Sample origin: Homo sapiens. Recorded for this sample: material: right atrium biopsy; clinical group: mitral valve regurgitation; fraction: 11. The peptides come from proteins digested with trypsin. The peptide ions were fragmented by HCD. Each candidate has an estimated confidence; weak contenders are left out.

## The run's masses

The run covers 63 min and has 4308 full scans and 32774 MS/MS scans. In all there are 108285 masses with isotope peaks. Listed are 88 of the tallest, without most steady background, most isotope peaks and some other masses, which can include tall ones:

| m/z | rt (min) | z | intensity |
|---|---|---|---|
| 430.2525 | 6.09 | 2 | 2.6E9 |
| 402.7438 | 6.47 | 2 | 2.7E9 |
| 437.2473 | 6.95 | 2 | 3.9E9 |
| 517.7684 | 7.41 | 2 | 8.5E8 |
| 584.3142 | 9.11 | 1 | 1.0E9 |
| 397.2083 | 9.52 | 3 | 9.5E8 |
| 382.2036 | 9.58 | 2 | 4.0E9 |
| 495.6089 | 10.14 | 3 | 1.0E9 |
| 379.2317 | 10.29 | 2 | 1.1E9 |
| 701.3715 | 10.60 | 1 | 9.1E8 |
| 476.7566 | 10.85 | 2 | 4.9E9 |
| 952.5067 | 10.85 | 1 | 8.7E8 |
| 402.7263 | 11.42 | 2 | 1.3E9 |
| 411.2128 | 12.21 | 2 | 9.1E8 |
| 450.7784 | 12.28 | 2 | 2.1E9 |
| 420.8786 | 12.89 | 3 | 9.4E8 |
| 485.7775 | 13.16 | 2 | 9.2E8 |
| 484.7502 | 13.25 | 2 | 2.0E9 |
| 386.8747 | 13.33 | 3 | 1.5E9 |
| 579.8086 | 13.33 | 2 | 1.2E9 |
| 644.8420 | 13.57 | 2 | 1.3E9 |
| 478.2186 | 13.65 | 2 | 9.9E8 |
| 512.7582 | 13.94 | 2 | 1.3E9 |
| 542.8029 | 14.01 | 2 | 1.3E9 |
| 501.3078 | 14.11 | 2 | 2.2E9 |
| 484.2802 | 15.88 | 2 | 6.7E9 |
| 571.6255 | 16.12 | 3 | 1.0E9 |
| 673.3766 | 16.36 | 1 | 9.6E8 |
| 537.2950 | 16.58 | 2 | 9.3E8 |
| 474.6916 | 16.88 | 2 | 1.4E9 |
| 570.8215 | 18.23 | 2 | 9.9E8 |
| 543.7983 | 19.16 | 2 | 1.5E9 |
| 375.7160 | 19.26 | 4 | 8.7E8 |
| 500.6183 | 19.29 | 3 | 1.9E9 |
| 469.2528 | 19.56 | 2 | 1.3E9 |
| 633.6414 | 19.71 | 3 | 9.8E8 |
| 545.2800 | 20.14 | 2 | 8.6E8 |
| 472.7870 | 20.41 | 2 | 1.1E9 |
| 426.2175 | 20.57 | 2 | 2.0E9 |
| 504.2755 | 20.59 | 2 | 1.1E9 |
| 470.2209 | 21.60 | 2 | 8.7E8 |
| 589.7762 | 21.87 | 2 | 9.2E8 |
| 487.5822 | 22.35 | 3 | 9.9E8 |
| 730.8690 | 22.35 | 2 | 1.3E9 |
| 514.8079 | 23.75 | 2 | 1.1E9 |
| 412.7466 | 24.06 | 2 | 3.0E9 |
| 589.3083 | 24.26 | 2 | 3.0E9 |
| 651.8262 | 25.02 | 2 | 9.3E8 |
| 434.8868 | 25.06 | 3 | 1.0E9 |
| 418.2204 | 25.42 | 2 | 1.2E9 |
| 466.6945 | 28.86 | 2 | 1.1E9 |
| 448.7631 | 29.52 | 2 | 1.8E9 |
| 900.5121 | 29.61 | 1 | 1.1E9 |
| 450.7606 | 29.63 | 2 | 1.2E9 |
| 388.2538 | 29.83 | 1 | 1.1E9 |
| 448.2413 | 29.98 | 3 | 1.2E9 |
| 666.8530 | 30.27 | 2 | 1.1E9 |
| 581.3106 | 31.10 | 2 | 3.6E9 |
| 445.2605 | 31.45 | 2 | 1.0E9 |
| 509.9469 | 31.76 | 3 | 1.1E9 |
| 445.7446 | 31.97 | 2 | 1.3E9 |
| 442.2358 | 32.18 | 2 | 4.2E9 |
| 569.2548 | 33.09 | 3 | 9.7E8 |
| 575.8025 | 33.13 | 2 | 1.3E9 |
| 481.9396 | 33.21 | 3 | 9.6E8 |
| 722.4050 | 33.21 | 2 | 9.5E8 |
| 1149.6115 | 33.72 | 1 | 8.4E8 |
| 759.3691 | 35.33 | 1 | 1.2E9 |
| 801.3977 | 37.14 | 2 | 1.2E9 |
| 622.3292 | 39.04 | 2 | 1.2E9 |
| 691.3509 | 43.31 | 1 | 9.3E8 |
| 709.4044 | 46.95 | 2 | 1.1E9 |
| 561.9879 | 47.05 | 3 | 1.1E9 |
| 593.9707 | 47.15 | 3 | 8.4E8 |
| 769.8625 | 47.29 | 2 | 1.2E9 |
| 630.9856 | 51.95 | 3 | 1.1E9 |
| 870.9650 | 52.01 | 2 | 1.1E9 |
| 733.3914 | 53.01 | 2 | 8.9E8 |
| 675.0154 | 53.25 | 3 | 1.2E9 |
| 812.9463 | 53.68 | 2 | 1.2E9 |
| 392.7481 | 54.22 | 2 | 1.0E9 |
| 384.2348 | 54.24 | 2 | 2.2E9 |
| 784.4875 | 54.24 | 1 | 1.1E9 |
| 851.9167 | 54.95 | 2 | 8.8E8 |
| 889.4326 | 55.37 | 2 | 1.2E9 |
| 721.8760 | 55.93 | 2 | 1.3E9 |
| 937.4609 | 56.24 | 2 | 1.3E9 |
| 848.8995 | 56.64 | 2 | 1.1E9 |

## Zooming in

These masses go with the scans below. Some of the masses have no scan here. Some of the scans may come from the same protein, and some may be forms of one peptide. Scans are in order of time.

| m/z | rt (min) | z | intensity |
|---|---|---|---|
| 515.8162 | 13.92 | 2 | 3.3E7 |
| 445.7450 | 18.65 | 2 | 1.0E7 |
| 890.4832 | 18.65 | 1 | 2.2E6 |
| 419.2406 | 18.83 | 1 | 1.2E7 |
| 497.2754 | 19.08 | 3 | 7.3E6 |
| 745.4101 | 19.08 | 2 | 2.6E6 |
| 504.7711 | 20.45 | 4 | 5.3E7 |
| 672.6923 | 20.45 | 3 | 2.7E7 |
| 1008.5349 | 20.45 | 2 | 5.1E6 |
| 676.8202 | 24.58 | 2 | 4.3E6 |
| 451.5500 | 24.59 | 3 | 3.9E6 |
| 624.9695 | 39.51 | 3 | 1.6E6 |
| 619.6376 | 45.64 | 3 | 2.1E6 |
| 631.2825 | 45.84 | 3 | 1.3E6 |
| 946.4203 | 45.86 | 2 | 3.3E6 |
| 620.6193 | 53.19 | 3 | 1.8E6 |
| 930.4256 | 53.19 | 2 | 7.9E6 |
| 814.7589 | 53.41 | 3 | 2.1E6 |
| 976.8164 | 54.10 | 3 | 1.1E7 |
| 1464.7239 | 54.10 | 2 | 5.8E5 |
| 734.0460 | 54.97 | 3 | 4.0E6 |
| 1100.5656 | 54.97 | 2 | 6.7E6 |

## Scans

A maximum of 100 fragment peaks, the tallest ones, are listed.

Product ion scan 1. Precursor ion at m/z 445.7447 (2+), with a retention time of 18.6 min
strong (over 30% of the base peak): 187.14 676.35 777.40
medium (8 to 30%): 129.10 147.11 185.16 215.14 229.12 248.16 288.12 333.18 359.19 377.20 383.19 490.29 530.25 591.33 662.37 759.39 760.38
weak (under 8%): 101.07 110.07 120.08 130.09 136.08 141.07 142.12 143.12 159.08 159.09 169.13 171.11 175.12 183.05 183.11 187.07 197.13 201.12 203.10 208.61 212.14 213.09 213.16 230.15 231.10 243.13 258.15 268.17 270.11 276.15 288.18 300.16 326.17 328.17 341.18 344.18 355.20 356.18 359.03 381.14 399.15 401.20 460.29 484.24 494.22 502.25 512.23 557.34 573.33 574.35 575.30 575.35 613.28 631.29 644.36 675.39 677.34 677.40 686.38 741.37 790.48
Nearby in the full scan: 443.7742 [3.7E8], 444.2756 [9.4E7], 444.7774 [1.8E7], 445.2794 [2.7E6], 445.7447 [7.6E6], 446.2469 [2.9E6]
Peak labels: 129.10 [y1-H2O], 130.09 [y1-NH3], 147.11 [y1], 159.08 [internal N(+0.98)A-CO], 187.07 [internal N(+0.98)A], 187.14 [internal TL-CO], 197.13 [internal TL-H2O], 201.12 [a2], 203.10 [internal ET-CO], 213.09 [internal ET-H2O], 215.14 [internal TL], 229.12 [b2], 230.15 [y2-H2O], 231.10 [internal ET], 243.13 [internal LE], 248.16 [y2], 270.11 [internal N(+0.98)AT-H2O], 288.12 [internal N(+0.98)AT], 300.16 [b3], 326.17 [internal TLE-H2O], 344.18 [internal TLE], 359.19 [y3-H2O], 377.20 [y3], 383.19 [b4-H2O], 401.20 [b4], 490.29 [y4], 591.33 [y5], 644.36 [y6-H2O], 662.37 [y6], 759.39 [y7-H2O], 760.38 [y7-NH3], 777.40 [y7]
First choice: IN(+0.98)ATLETK
Reliability: high

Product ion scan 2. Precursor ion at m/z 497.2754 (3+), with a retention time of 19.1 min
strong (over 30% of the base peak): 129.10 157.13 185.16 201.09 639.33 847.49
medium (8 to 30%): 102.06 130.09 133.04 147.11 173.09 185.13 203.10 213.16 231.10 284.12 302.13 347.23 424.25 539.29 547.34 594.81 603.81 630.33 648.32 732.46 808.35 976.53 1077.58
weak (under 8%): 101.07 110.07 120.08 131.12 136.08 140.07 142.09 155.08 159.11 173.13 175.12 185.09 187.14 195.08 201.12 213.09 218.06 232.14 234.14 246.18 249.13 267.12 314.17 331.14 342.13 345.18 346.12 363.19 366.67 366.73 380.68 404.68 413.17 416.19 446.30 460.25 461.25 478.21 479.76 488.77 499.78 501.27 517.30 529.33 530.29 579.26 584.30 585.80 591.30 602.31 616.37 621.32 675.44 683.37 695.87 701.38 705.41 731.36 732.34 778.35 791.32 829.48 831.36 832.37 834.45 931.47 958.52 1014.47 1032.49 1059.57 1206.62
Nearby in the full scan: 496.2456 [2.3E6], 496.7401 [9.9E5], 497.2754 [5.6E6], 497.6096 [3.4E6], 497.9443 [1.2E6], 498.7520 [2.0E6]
Peak labels: 102.06 [immonium E], 129.10 [y1-H2O], 130.09 [y1-NH3], 147.11 [y1], 157.13 [internal IA-CO], 173.09 [internal AE-CO], 173.13 [internal TV-CO], 185.13 [internal IA], 185.16 [a2], 201.09 [internal AE], 201.12 [internal TV], 203.10 [internal ET-CO], 213.09 [internal ET-H2O], 213.16 [b2], 231.10 [internal ET], 246.18 [y2], 284.12 [internal AET-H2O], 302.13 [internal AET], 314.17 [internal IAE], 346.12 [internal TEN(+0.98)], 347.23 [y3], 366.73 [y7^2], 424.25 [y8^2], 446.30 [y4], 479.76 [y9-H2O^2], 488.77 [y9^2], 529.33 [y5-H2O], 530.29 [y10-H2O^2], 539.29 [y10^2], 547.34 [y5], 594.81 [y11-H2O^2], 603.81 [y11^2], 630.33 [y12-H2O^2], 639.33 [y12^2], 675.44 [y6], 695.87 [y13^2], 732.46 [y7], 829.48 [y8-H2O], 847.49 [y8], 958.52 [y9-H2O], 976.53 [y9], 1059.57 [y10-H2O], 1077.58 [y10], 1206.62 [y11]
First choice: VIAETEN(+0.98)GKTVTVK
Reliability: high

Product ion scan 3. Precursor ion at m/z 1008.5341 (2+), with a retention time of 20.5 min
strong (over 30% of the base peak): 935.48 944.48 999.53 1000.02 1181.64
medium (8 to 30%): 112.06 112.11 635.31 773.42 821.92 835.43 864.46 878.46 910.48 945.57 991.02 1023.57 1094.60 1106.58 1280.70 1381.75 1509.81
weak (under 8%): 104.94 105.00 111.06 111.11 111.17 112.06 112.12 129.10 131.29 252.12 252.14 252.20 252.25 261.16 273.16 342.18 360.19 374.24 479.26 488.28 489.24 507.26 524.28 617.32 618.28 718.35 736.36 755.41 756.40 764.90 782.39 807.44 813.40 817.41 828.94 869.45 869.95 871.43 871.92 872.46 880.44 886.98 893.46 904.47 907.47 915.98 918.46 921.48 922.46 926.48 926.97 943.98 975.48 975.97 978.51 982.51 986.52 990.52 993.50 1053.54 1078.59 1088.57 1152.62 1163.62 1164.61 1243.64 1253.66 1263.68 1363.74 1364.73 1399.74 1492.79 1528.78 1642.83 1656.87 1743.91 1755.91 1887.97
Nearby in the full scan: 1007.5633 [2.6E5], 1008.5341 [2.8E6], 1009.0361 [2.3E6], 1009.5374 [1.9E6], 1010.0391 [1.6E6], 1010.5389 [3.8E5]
Peak labels: 129.10 [y1-H2O], 261.16 [y2], 273.16 [b3], 342.18 [b4-H2O], 360.19 [b4], 374.24 [y3], 479.26 [a5], 488.28 [y4], 489.24 [b5-H2O], 507.26 [b5], 617.32 [y5], 618.28 [b6-NH3], 635.31 [b6], 718.35 [b7-H2O], 736.36 [b7], 755.41 [y13^2], 756.40 [y6-NH3], 764.90 [b14^2], 773.42 [y6], 807.44 [a8], 813.40 [b15-NH3^2], 817.41 [b8-H2O], 821.92 [b15^2], 828.94 [y14^2], 835.43 [b8], 869.45 [b16-H2O^2], 869.95 [b16-NH3^2], 872.46 [y15^2], 878.46 [b16^2], 893.46 [y7-NH3], 907.47 [y16-NH3^2], 910.48 [y7], 915.98 [y16^2], 922.46 [b9], 926.48 [b17-H2O^2], 926.97 [b17-NH3^2], 935.48 [b17^2], 944.48 [y17^2], 975.48 [b10-H2O], 993.50 [b10], 999.53 [precursor-H2O^2], 1000.02 [precursor-NH3^2], 1023.57 [y8], 1078.59 [a11], 1088.57 [b11-H2O], 1094.60 [y9], 1106.58 [b11], 1163.62 [y10-H2O], 1164.61 [y10-NH3], 1181.64 [y10], 1243.64 [b12], 1263.68 [y11-NH3], 1280.70 [y11], 1363.74 [y12-H2O], 1364.73 [y12-NH3], 1381.75 [y12], 1399.74 [b13], 1492.79 [y13-NH3], 1509.81 [y13], 1528.78 [b14], 1642.83 [b15], 1656.87 [y14], 1743.91 [y15], 1755.91 [b16], 1887.97 [y17]
First choice: KGSSFQTVSALHRENLNK
Reliability: high

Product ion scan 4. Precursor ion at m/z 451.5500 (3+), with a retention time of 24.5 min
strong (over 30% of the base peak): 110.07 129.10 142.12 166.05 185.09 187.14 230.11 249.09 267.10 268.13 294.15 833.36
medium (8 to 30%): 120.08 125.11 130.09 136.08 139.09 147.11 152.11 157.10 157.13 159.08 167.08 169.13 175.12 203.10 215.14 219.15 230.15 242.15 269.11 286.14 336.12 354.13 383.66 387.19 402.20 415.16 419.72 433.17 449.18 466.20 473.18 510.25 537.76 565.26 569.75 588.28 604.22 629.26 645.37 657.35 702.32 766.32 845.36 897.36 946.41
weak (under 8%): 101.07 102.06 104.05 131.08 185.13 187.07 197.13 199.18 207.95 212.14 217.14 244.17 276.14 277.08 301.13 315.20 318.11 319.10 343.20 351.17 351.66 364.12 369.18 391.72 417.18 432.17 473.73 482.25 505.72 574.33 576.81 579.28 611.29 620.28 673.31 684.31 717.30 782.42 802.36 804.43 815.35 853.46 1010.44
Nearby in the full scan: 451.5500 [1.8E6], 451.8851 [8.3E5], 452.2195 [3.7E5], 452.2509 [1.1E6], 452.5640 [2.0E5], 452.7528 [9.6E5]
Peak labels: 104.05 [immonium M], 110.07 [immonium H], 129.10 [y1-H2O], 130.09 [y1-NH3], 136.08 [immonium Y], 147.11 [y1], 187.14 [a2], 197.13 [b2-H2O], 215.14 [b2], 230.11 [internal TGA], 230.15 [y2-CH4SO], 242.15 [internal GAI], 244.17 [a3], 276.14 [y2-H2O], 294.15 [y2], 315.20 [a4], 336.12 [internal YGN(+0.98)], 343.20 [b4], 351.66 [y6-CH4SO^2], 383.66 [y6^2], 402.20 [y4-CH4SO], 417.18 [y7-CH4SO^2], 432.17 [internal MHY], 449.18 [y7^2], 466.20 [y4], 473.18 [internal HYGN(+0.98)], 473.73 [y8-CH4SO^2], 505.72 [y8^2], 537.76 [y10-CH4SO^2], 565.26 [y5-CH4SO], 569.75 [y10^2], 588.28 [y11-CH4SO^2], 620.28 [y11^2], 629.26 [y5], 702.32 [y6-CH4SO], 766.32 [y6], 833.36 [y7-CH4SO], 897.36 [y7], 1010.44 [y8]
First choice: LTGAIMHYGN(+0.98)M(+15.99)K
Reliability: high

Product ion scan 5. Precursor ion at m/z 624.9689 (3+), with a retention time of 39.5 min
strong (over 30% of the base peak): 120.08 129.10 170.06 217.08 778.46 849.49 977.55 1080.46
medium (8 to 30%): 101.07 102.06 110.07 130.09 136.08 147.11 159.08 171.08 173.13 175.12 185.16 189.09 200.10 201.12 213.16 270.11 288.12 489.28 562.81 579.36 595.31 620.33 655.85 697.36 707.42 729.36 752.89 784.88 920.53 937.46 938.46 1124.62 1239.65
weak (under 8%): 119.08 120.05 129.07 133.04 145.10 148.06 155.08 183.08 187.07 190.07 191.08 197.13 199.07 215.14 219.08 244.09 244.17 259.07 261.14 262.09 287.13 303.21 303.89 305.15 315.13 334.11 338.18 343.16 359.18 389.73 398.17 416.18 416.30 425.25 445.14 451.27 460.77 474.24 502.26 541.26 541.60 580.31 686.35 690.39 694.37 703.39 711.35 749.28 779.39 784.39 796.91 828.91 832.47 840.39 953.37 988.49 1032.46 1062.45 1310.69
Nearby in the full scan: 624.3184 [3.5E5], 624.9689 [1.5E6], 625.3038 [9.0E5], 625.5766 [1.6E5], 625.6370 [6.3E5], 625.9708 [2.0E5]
Peak labels: 101.07 [immonium Q], 120.08 [immonium F], 129.07 [internal GA], 129.10 [y1-H2O], 130.09 [y1-NH3], 136.08 [immonium Y], 147.11 [y1], 159.08 [internal DA-CO], 187.07 [internal DA], 189.09 [a2], 191.08 [internal M(+15.99)A-CO], 199.07 [b2-H2O], 200.10 [internal AQ], 217.08 [b2], 219.08 [internal M(+15.99)A], 270.11 [b3-H2O], 288.12 [b3], 303.21 [y2], 315.13 [internal DAQ], 334.11 [internal M(+15.99)AD], 389.73 [y6^2], 398.17 [b4-H2O], 416.18 [b4], 416.30 [y3], 425.25 [y7^2], 460.77 [y8^2], 489.28 [y9^2], 562.81 [y10^2], 579.36 [y4], 620.33 [y11^2], 655.85 [y12^2], 690.39 [y5-NH3], 697.36 [y13-CH4SO^2], 707.42 [y5], 729.36 [y13^2], 749.28 [b7], 778.46 [y6], 784.39 [y14-H2O^2], 784.88 [y14-NH3^2], 796.91 [y15-CH4SO^2], 828.91 [y15^2], 832.47 [y7-NH3], 849.49 [y7], 920.53 [y8], 953.37 [b9], 977.55 [y9], 1124.62 [y10], 1239.65 [y11], 1310.69 [y12]
First choice: TDAQM(+15.99)ADFGAAAQYLRK
Reliability: high

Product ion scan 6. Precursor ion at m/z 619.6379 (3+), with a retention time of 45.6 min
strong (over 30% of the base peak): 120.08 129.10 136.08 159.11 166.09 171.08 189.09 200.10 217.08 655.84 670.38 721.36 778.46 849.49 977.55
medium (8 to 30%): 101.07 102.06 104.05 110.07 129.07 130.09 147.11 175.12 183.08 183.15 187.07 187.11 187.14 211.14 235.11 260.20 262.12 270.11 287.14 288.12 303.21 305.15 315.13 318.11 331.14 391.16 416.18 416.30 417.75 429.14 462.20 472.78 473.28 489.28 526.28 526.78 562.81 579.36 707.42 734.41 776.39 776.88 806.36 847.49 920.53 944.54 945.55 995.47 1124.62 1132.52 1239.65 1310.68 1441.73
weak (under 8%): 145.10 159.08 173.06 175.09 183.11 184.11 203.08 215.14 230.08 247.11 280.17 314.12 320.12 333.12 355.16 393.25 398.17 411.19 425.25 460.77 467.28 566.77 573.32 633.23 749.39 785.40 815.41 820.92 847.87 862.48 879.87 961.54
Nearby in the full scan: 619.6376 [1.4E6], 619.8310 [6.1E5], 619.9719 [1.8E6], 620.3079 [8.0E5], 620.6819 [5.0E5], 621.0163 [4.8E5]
Against scan 5, the neutral mass is about 15.99 Da lighter. The peaks in common include that scan's y8^2, y9, y9^2, y10, y10^2, y11, y12 and y12^2. Moved by the same mass, divided by the ion's charge: scan 5's y13^2 to 721.36, y15^2 to 820.92.
Peak labels: 101.07 [immonium Q], 104.05 [immonium M], 120.08 [immonium F], 129.07 [internal GA], 129.10 [y1-H2O], 130.09 [y1-NH3], 136.08 [immonium Y], 147.11 [y1], 159.08 [internal DA-CO], 175.09 [internal MA-CO], 187.07 [internal DA], 189.09 [a2], 200.10 [internal AQ], 203.08 [internal MA], 217.08 [b2], 270.11 [b3-H2O], 288.12 [b3], 303.21 [y2], 315.13 [internal DAQ], 318.11 [internal MAD], 320.12 [internal DFG], 331.14 [internal AQM], 391.16 [internal ADFG], 398.17 [b4-H2O], 416.18 [b4], 416.30 [y3], 425.25 [y7^2], 460.77 [y8^2], 489.28 [y9^2], 562.81 [y10^2], 579.36 [y4], 655.84 [y12^2], 707.42 [y5], 721.36 [y13^2], 776.39 [y14-H2O^2], 776.88 [y14-NH3^2], 778.46 [y6], 785.40 [y14^2], 820.92 [y15^2], 849.49 [y7], 920.53 [y8], 977.55 [y9], 1124.62 [y10], 1239.65 [y11], 1310.68 [y12], 1441.73 [y13]
First choice: TDAQMADFGAAAQYLRK
Reliability: high

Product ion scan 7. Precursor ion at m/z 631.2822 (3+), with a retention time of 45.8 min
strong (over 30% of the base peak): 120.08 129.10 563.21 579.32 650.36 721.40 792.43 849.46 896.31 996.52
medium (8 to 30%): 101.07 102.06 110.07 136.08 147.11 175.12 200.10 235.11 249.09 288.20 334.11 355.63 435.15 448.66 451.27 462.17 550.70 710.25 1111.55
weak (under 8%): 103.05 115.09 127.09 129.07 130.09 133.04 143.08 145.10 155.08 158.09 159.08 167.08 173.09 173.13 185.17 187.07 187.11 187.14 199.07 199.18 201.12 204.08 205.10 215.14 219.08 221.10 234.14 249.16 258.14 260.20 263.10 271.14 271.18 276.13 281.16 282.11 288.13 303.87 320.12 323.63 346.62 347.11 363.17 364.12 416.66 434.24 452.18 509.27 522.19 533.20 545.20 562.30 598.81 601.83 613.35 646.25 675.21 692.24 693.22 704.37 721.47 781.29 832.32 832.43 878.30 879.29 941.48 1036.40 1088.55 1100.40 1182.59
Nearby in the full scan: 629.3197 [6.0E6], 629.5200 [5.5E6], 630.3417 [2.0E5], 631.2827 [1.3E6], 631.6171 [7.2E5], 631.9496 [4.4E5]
Peak labels: 101.07 [immonium Q], 115.09 [internal AA-CO], 120.08 [immonium F], 129.07 [internal GA], 136.08 [immonium Y], 143.08 [internal AA], 158.09 [y1-NH3], 159.08 [internal DA-CO], 175.12 [y1], 187.07 [internal DA], 200.10 [internal AQ], 205.10 [internal FG], 219.08 [internal M(+15.99)A], 221.10 [a2], 235.11 [internal DF-CO], 249.09 [b2], 263.10 [internal DF], 271.14 [internal AAQ], 271.18 [y2-NH3], 276.13 [internal FGA], 288.20 [y2], 320.12 [internal DFG], 334.11 [internal M(+15.99)AD], 363.17 [internal AQY], 364.12 [b3], 434.24 [y3-NH3], 435.15 [b4], 451.27 [y3], 462.17 [internal DAQM(+15.99)], 545.20 [b5-H2O], 562.30 [y4-NH3], 563.21 [b5], 579.32 [y4], 646.25 [b6-CH4SO], 650.36 [y5], 692.24 [b6-H2O], 693.22 [b6-NH3], 704.37 [y6-NH3], 710.25 [b6], 721.40 [y6], 781.29 [b7], 792.43 [y7], 832.32 [b8-CH4SO], 832.43 [y8-NH3], 849.46 [y8], 878.30 [b8-H2O], 879.29 [b8-NH3], 896.31 [b8], 996.52 [y9], 1036.40 [b10-CH4SO], 1100.40 [b10], 1111.55 [y10], 1182.59 [y11]
First choice: M(+15.99)TDAQM(+15.99)ADFGAAAQYLR
Reliability: high

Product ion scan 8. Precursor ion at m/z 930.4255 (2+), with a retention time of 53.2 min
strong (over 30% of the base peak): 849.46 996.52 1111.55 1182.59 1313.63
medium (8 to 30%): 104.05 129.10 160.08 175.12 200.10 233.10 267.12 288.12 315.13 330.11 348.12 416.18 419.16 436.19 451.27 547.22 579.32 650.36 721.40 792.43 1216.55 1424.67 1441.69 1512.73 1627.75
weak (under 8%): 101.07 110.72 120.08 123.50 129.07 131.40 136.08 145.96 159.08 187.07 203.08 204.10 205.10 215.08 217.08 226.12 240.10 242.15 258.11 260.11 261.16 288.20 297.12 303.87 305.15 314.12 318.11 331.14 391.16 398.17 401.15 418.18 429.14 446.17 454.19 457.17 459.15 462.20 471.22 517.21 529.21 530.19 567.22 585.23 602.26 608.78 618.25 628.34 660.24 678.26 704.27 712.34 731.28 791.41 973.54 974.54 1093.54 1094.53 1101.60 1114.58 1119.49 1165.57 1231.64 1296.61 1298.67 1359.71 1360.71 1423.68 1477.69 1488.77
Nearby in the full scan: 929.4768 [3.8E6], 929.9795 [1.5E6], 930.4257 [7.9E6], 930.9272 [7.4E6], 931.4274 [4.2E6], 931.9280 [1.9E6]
Compared with scan 7, this peptide measures about 31.99 Da lighter. Recurring here: scan 7's y4, y5, y6, y7, y8, y9, y10 and y11. Shifted by that mass: scan 7's b6 to 678.26.
Peak labels: 101.07 [immonium Q], 104.05 [immonium M], 120.08 [immonium F], 129.07 [internal GA], 136.08 [immonium Y], 159.08 [internal DA-CO], 175.12 [y1], 187.07 [internal DA], 200.10 [internal AQ], 203.08 [internal MA], 205.10 [a2], 215.08 [b2-H2O], 217.08 [internal TD], 233.10 [b2], 260.11 [internal QM], 288.12 [internal TDA], 288.20 [y2], 315.13 [internal DAQ], 318.11 [internal MAD], 330.11 [b3-H2O], 331.14 [internal AQM], 348.12 [b3], 391.16 [a4], 401.15 [b4-H2O], 416.18 [internal TDAQ], 419.16 [b4], 446.17 [internal DAQM], 451.27 [y3], 529.21 [b5-H2O], 530.19 [b5-NH3], 547.22 [b5], 579.32 [y4], 650.36 [y5], 660.24 [b6-H2O], 678.26 [b6], 712.34 [y13-H2O^2], 721.40 [y6], 731.28 [b7-H2O], 792.43 [y7], 849.46 [y8], 996.52 [y9], 1093.54 [y10-H2O], 1094.53 [y10-NH3], 1111.55 [y10], 1165.57 [y11-NH3], 1182.59 [y11], 1296.61 [y12-NH3], 1313.63 [y12], 1423.68 [y13-H2O], 1424.67 [y13-NH3], 1441.69 [y13], 1512.73 [y14], 1627.75 [y15]
First choice: MTDAQMADFGAAAQYLR
Reliability: high

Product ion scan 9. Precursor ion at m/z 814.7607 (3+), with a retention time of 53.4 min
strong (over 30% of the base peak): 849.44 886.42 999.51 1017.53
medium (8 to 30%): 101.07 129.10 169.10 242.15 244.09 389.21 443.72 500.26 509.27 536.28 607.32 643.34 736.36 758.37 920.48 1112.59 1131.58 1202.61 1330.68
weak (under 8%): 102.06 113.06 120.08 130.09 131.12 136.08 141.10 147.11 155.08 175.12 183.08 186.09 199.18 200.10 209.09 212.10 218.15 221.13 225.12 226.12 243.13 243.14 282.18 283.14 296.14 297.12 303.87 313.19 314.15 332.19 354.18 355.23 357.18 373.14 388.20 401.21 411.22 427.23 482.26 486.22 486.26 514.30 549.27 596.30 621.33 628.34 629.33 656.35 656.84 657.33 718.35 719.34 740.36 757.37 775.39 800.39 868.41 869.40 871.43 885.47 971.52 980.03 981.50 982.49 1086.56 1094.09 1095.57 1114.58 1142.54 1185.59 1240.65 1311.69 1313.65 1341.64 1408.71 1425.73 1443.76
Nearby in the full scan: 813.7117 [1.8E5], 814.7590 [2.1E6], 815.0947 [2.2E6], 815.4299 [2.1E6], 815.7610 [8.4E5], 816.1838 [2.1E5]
Peak labels: 101.07 [immonium Q], 102.06 [immonium E], 120.08 [immonium F], 129.10 [y1-H2O], 130.09 [y1-NH3], 141.10 [internal PA-CO], 147.11 [y1], 169.10 [internal PA], 186.09 [internal AN], 200.10 [internal QA], 212.10 [internal NP], 218.15 [y2], 225.12 [internal LE-H2O], 226.12 [b2-NH3], 242.15 [internal QI], 243.13 [internal LE], 243.14 [b2], 244.09 [internal DQ], 282.18 [internal PAL], 283.14 [b3-NH3], 313.19 [internal IQA], 314.15 [internal QAN], 332.19 [y3], 354.18 [internal ANPA], 355.23 [internal QII], 357.18 [internal DQI], 373.14 [internal EDQ], 389.21 [y4], 401.21 [b4], 411.22 [internal PALE], 427.23 [internal IQAN], 443.72 [b8^2], 482.26 [internal PALEA], 486.22 [internal LEDQ], 500.26 [b9^2], 509.27 [y10^2], 514.30 [b5], 536.28 [y5], 607.32 [y6], 629.33 [internal PALEAF], 643.34 [b6], 656.35 [b12^2], 656.84 [y13-H2O^2], 657.33 [y13-NH3^2], 718.35 [y7-H2O], 736.36 [y7], 740.36 [b7-H2O], 758.37 [b7], 849.44 [y8], 868.41 [b8-H2O], 869.40 [b8-NH3], 886.42 [b8], 920.48 [y9], 971.52 [a9], 981.50 [b9-H2O], 982.49 [b9-NH3], 999.51 [b9], 1017.53 [y10], 1095.57 [b10-NH3], 1112.59 [b10], 1131.58 [y11], 1185.59 [y12-NH3], 1202.61 [y12], 1240.65 [b11], 1311.69 [b12], 1313.65 [y13-NH3], 1330.68 [y13], 1408.71 [b13-NH3], 1425.73 [b13], 1443.76 [y14]
First choice: NKGTLEDQIIQANPALEAFGNAK
Reliability: high

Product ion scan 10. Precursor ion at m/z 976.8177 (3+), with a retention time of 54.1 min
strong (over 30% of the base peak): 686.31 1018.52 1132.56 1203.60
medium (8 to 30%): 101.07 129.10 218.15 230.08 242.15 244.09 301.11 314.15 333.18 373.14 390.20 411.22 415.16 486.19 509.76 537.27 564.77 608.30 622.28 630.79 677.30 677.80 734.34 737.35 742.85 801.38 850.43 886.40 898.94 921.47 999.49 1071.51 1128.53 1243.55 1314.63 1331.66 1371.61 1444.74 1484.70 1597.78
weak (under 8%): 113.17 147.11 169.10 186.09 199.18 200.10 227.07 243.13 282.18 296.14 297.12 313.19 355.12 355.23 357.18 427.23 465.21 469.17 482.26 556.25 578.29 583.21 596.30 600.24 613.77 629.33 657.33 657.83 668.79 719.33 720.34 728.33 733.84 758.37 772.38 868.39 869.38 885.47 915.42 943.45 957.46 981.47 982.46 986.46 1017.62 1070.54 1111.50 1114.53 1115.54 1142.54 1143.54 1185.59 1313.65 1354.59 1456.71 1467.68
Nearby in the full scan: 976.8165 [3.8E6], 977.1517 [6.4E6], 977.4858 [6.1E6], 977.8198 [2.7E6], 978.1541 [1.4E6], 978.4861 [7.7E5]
Peak labels: 101.07 [immonium Q], 129.10 [y1-H2O], 147.11 [y1], 169.10 [internal PA], 186.09 [internal NA], 200.10 [internal QA], 218.15 [y2], 230.08 [b2], 242.15 [internal QI], 243.13 [internal LE], 244.09 [internal DQ], 282.18 [internal PAL], 301.11 [b3], 313.19 [internal IQA], 314.15 [internal QAN], 333.18 [y3], 355.12 [internal EDQ-H2O], 355.23 [internal QII], 357.18 [internal DQI], 373.14 [internal EDQ], 390.20 [y4], 411.22 [internal PALE], 415.16 [b4], 427.23 [internal IQAN], 469.17 [b5-NH3], 482.26 [internal PALEA], 509.76 [y10^2], 537.27 [y5], 556.25 [b11-NH3^2], 564.77 [b11^2], 583.21 [b6-NH3], 600.24 [b6], 608.30 [y6], 613.77 [b12-NH3^2], 622.28 [b12^2], 629.33 [internal PALEAF], 657.33 [y13-H2O^2], 657.83 [y13-H2O^2 M+1], 677.30 [b13-H2O^2], 677.80 [b13-NH3^2], 686.31 [b13^2], 719.33 [y7-H2O], 728.33 [b7], 733.84 [b14-H2O^2], 734.34 [b14-NH3^2], 737.35 [y7], 742.85 [b14^2], 850.43 [y8], 868.39 [b9-H2O], 869.38 [b9-NH3], 886.40 [b9], 898.94 [b17^2], 921.47 [y9], 981.47 [b10-H2O], 982.46 [b10-NH3], 999.49 [b10], 1018.52 [y10], 1111.50 [b11-NH3], 1115.54 [y11-NH3], 1128.53 [b11], 1132.56 [y11], 1185.59 [y12-H2O], 1203.60 [y12], 1243.55 [b12], 1313.65 [y13-H2O], 1314.63 [y13-NH3], 1331.66 [y13], 1354.59 [b13-NH3], 1371.61 [b13], 1444.74 [y14], 1456.71 [a14], 1467.68 [b14-NH3], 1484.70 [b14], 1597.78 [b15]
First choice: DNANANKGTLEDQIIQANPALEAFGN(+0.98)AK
Reliability: high

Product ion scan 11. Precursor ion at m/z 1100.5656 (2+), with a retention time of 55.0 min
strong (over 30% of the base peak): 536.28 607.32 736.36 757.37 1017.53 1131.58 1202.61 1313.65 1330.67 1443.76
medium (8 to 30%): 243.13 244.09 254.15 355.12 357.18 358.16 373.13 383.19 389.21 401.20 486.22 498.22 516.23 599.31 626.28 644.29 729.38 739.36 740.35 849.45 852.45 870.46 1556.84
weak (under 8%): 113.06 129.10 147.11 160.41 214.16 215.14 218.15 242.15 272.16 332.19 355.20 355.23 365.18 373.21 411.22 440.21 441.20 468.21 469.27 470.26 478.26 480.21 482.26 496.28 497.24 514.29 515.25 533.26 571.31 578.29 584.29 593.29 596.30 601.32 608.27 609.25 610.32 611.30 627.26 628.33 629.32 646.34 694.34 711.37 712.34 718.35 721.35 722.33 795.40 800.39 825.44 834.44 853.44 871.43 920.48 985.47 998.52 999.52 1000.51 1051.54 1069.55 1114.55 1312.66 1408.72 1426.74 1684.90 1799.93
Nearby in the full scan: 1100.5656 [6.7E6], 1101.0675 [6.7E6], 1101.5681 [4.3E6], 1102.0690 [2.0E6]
Compared with scan 9, this peptide measures about 242.14 Da lighter. Shared peaks include scan 9's y7, y8, y9, y10, y11, y12, y13 and y14. Shifted by that mass: that scan's b5 to 272.16 (b3 here), b6 to 401.20 (b4 here), b7 to 516.23 (b5 here), b8 to 644.29 (b6 here), b9 to 757.37 (b7 here).
Peak labels: 129.10 [y1-H2O], 147.11 [y1], 214.16 [internal QI-CO], 215.14 [internal TL], 218.15 [y2], 242.15 [internal QI], 243.13 [internal LE], 244.09 [internal DQ], 254.15 [b3-H2O], 272.16 [b3], 332.19 [y3], 355.12 [internal EDQ-H2O], 355.23 [internal QII], 357.18 [internal DQI], 358.16 [internal LED], 373.13 [internal EDQ], 373.21 [a4], 383.19 [b4-H2O], 389.21 [y4], 401.20 [b4], 411.22 [internal PALE], 470.26 [internal DQII], 482.26 [internal PALEA], 486.22 [internal LEDQ], 498.22 [b5-H2O], 516.23 [b5], 536.28 [y5], 593.29 [y12-NH3^2], 607.32 [y6], 626.28 [b6-H2O], 627.26 [b6-NH3], 629.32 [internal PALEAF], 644.29 [b6], 718.35 [y7-H2O], 729.38 [a7], 736.36 [y7], 739.36 [b7-H2O], 740.35 [b7-NH3], 757.37 [b7], 834.44 [y16-NH3^2], 849.45 [y8], 852.45 [b8-H2O], 853.44 [b8-NH3], 870.46 [b8], 920.48 [y9], 998.52 [b9], 999.52 [y10-H2O], 1000.51 [y10-NH3], 1017.53 [y10], 1051.54 [b10-H2O], 1069.55 [b10], 1114.55 [y11-NH3], 1131.58 [y11], 1202.61 [y12], 1312.66 [y13-H2O], 1313.65 [y13-NH3], 1330.67 [y13], 1426.74 [y14-NH3], 1443.76 [y14], 1556.84 [y15], 1684.90 [y16], 1799.93 [y17]
First choice: GTLEDQIIQANPALEAFGNAK
Reliability: high

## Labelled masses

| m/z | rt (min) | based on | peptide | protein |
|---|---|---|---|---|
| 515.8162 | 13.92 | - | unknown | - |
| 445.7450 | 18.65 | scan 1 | IN(+0.98)ATLETK | MYH6 (or a close relative) |
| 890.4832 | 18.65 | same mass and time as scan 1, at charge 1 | IN(+0.98)ATLETK | MYH6 (or a close relative) |
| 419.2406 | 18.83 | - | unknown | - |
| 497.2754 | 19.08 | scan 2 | VIAETEN(+0.98)GKTVTVK | MYH6 |
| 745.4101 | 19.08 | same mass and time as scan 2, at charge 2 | VIAETEN(+0.98)GKTVTVK | MYH6 |
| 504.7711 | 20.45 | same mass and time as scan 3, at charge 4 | KGSSFQTVSALHRENLNK | MYH6 (or a close relative) |
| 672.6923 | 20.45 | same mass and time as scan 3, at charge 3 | KGSSFQTVSALHRENLNK | MYH6 (or a close relative) |
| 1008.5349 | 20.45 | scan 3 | KGSSFQTVSALHRENLNK | MYH6 (or a close relative) |
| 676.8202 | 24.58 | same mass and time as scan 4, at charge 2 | LTGAIMHYGN(+0.98)M(+15.99)K | MYH6 |
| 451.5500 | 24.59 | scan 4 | LTGAIMHYGN(+0.98)M(+15.99)K | MYH6 |
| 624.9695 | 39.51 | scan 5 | TDAQM(+15.99)ADFGAAAQYLRK | MYH6 |
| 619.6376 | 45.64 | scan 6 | TDAQMADFGAAAQYLRK | MYH6 |
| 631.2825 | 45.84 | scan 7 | M(+15.99)TDAQM(+15.99)ADFGAAAQYLR | MYH6 |
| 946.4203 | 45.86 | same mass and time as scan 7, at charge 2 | M(+15.99)TDAQM(+15.99)ADFGAAAQYLR | MYH6 |
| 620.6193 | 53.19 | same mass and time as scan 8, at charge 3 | MTDAQMADFGAAAQYLR | MYH6 |
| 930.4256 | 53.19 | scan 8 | MTDAQMADFGAAAQYLR | MYH6 |
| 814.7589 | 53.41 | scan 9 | NKGTLEDQIIQANPALEAFGNAK | MYH6 |
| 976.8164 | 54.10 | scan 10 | DNANANKGTLEDQIIQANPALEAFGN(+0.98)AK | MYH6 |
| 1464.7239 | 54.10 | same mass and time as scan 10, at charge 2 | DNANANKGTLEDQIIQANPALEAFGN(+0.98)AK | MYH6 |
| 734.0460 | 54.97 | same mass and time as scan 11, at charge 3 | GTLEDQIIQANPALEAFGNAK | MYH6 (or a close relative) |
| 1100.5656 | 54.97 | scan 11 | GTLEDQIIQANPALEAFGNAK | MYH6 (or a close relative) |

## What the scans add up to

- Scans 1, 2, 3, 4, 5, 6, 7, 8, 9, 10 and 11: 9 peptides of Myosin-6 (MYH6, P13533). These scans cover residues 1-18, 59-72, 208-235, 353-364, 444-451 and 642-659 of its 1939 residues. 3 of the peptides could also come from a close relative.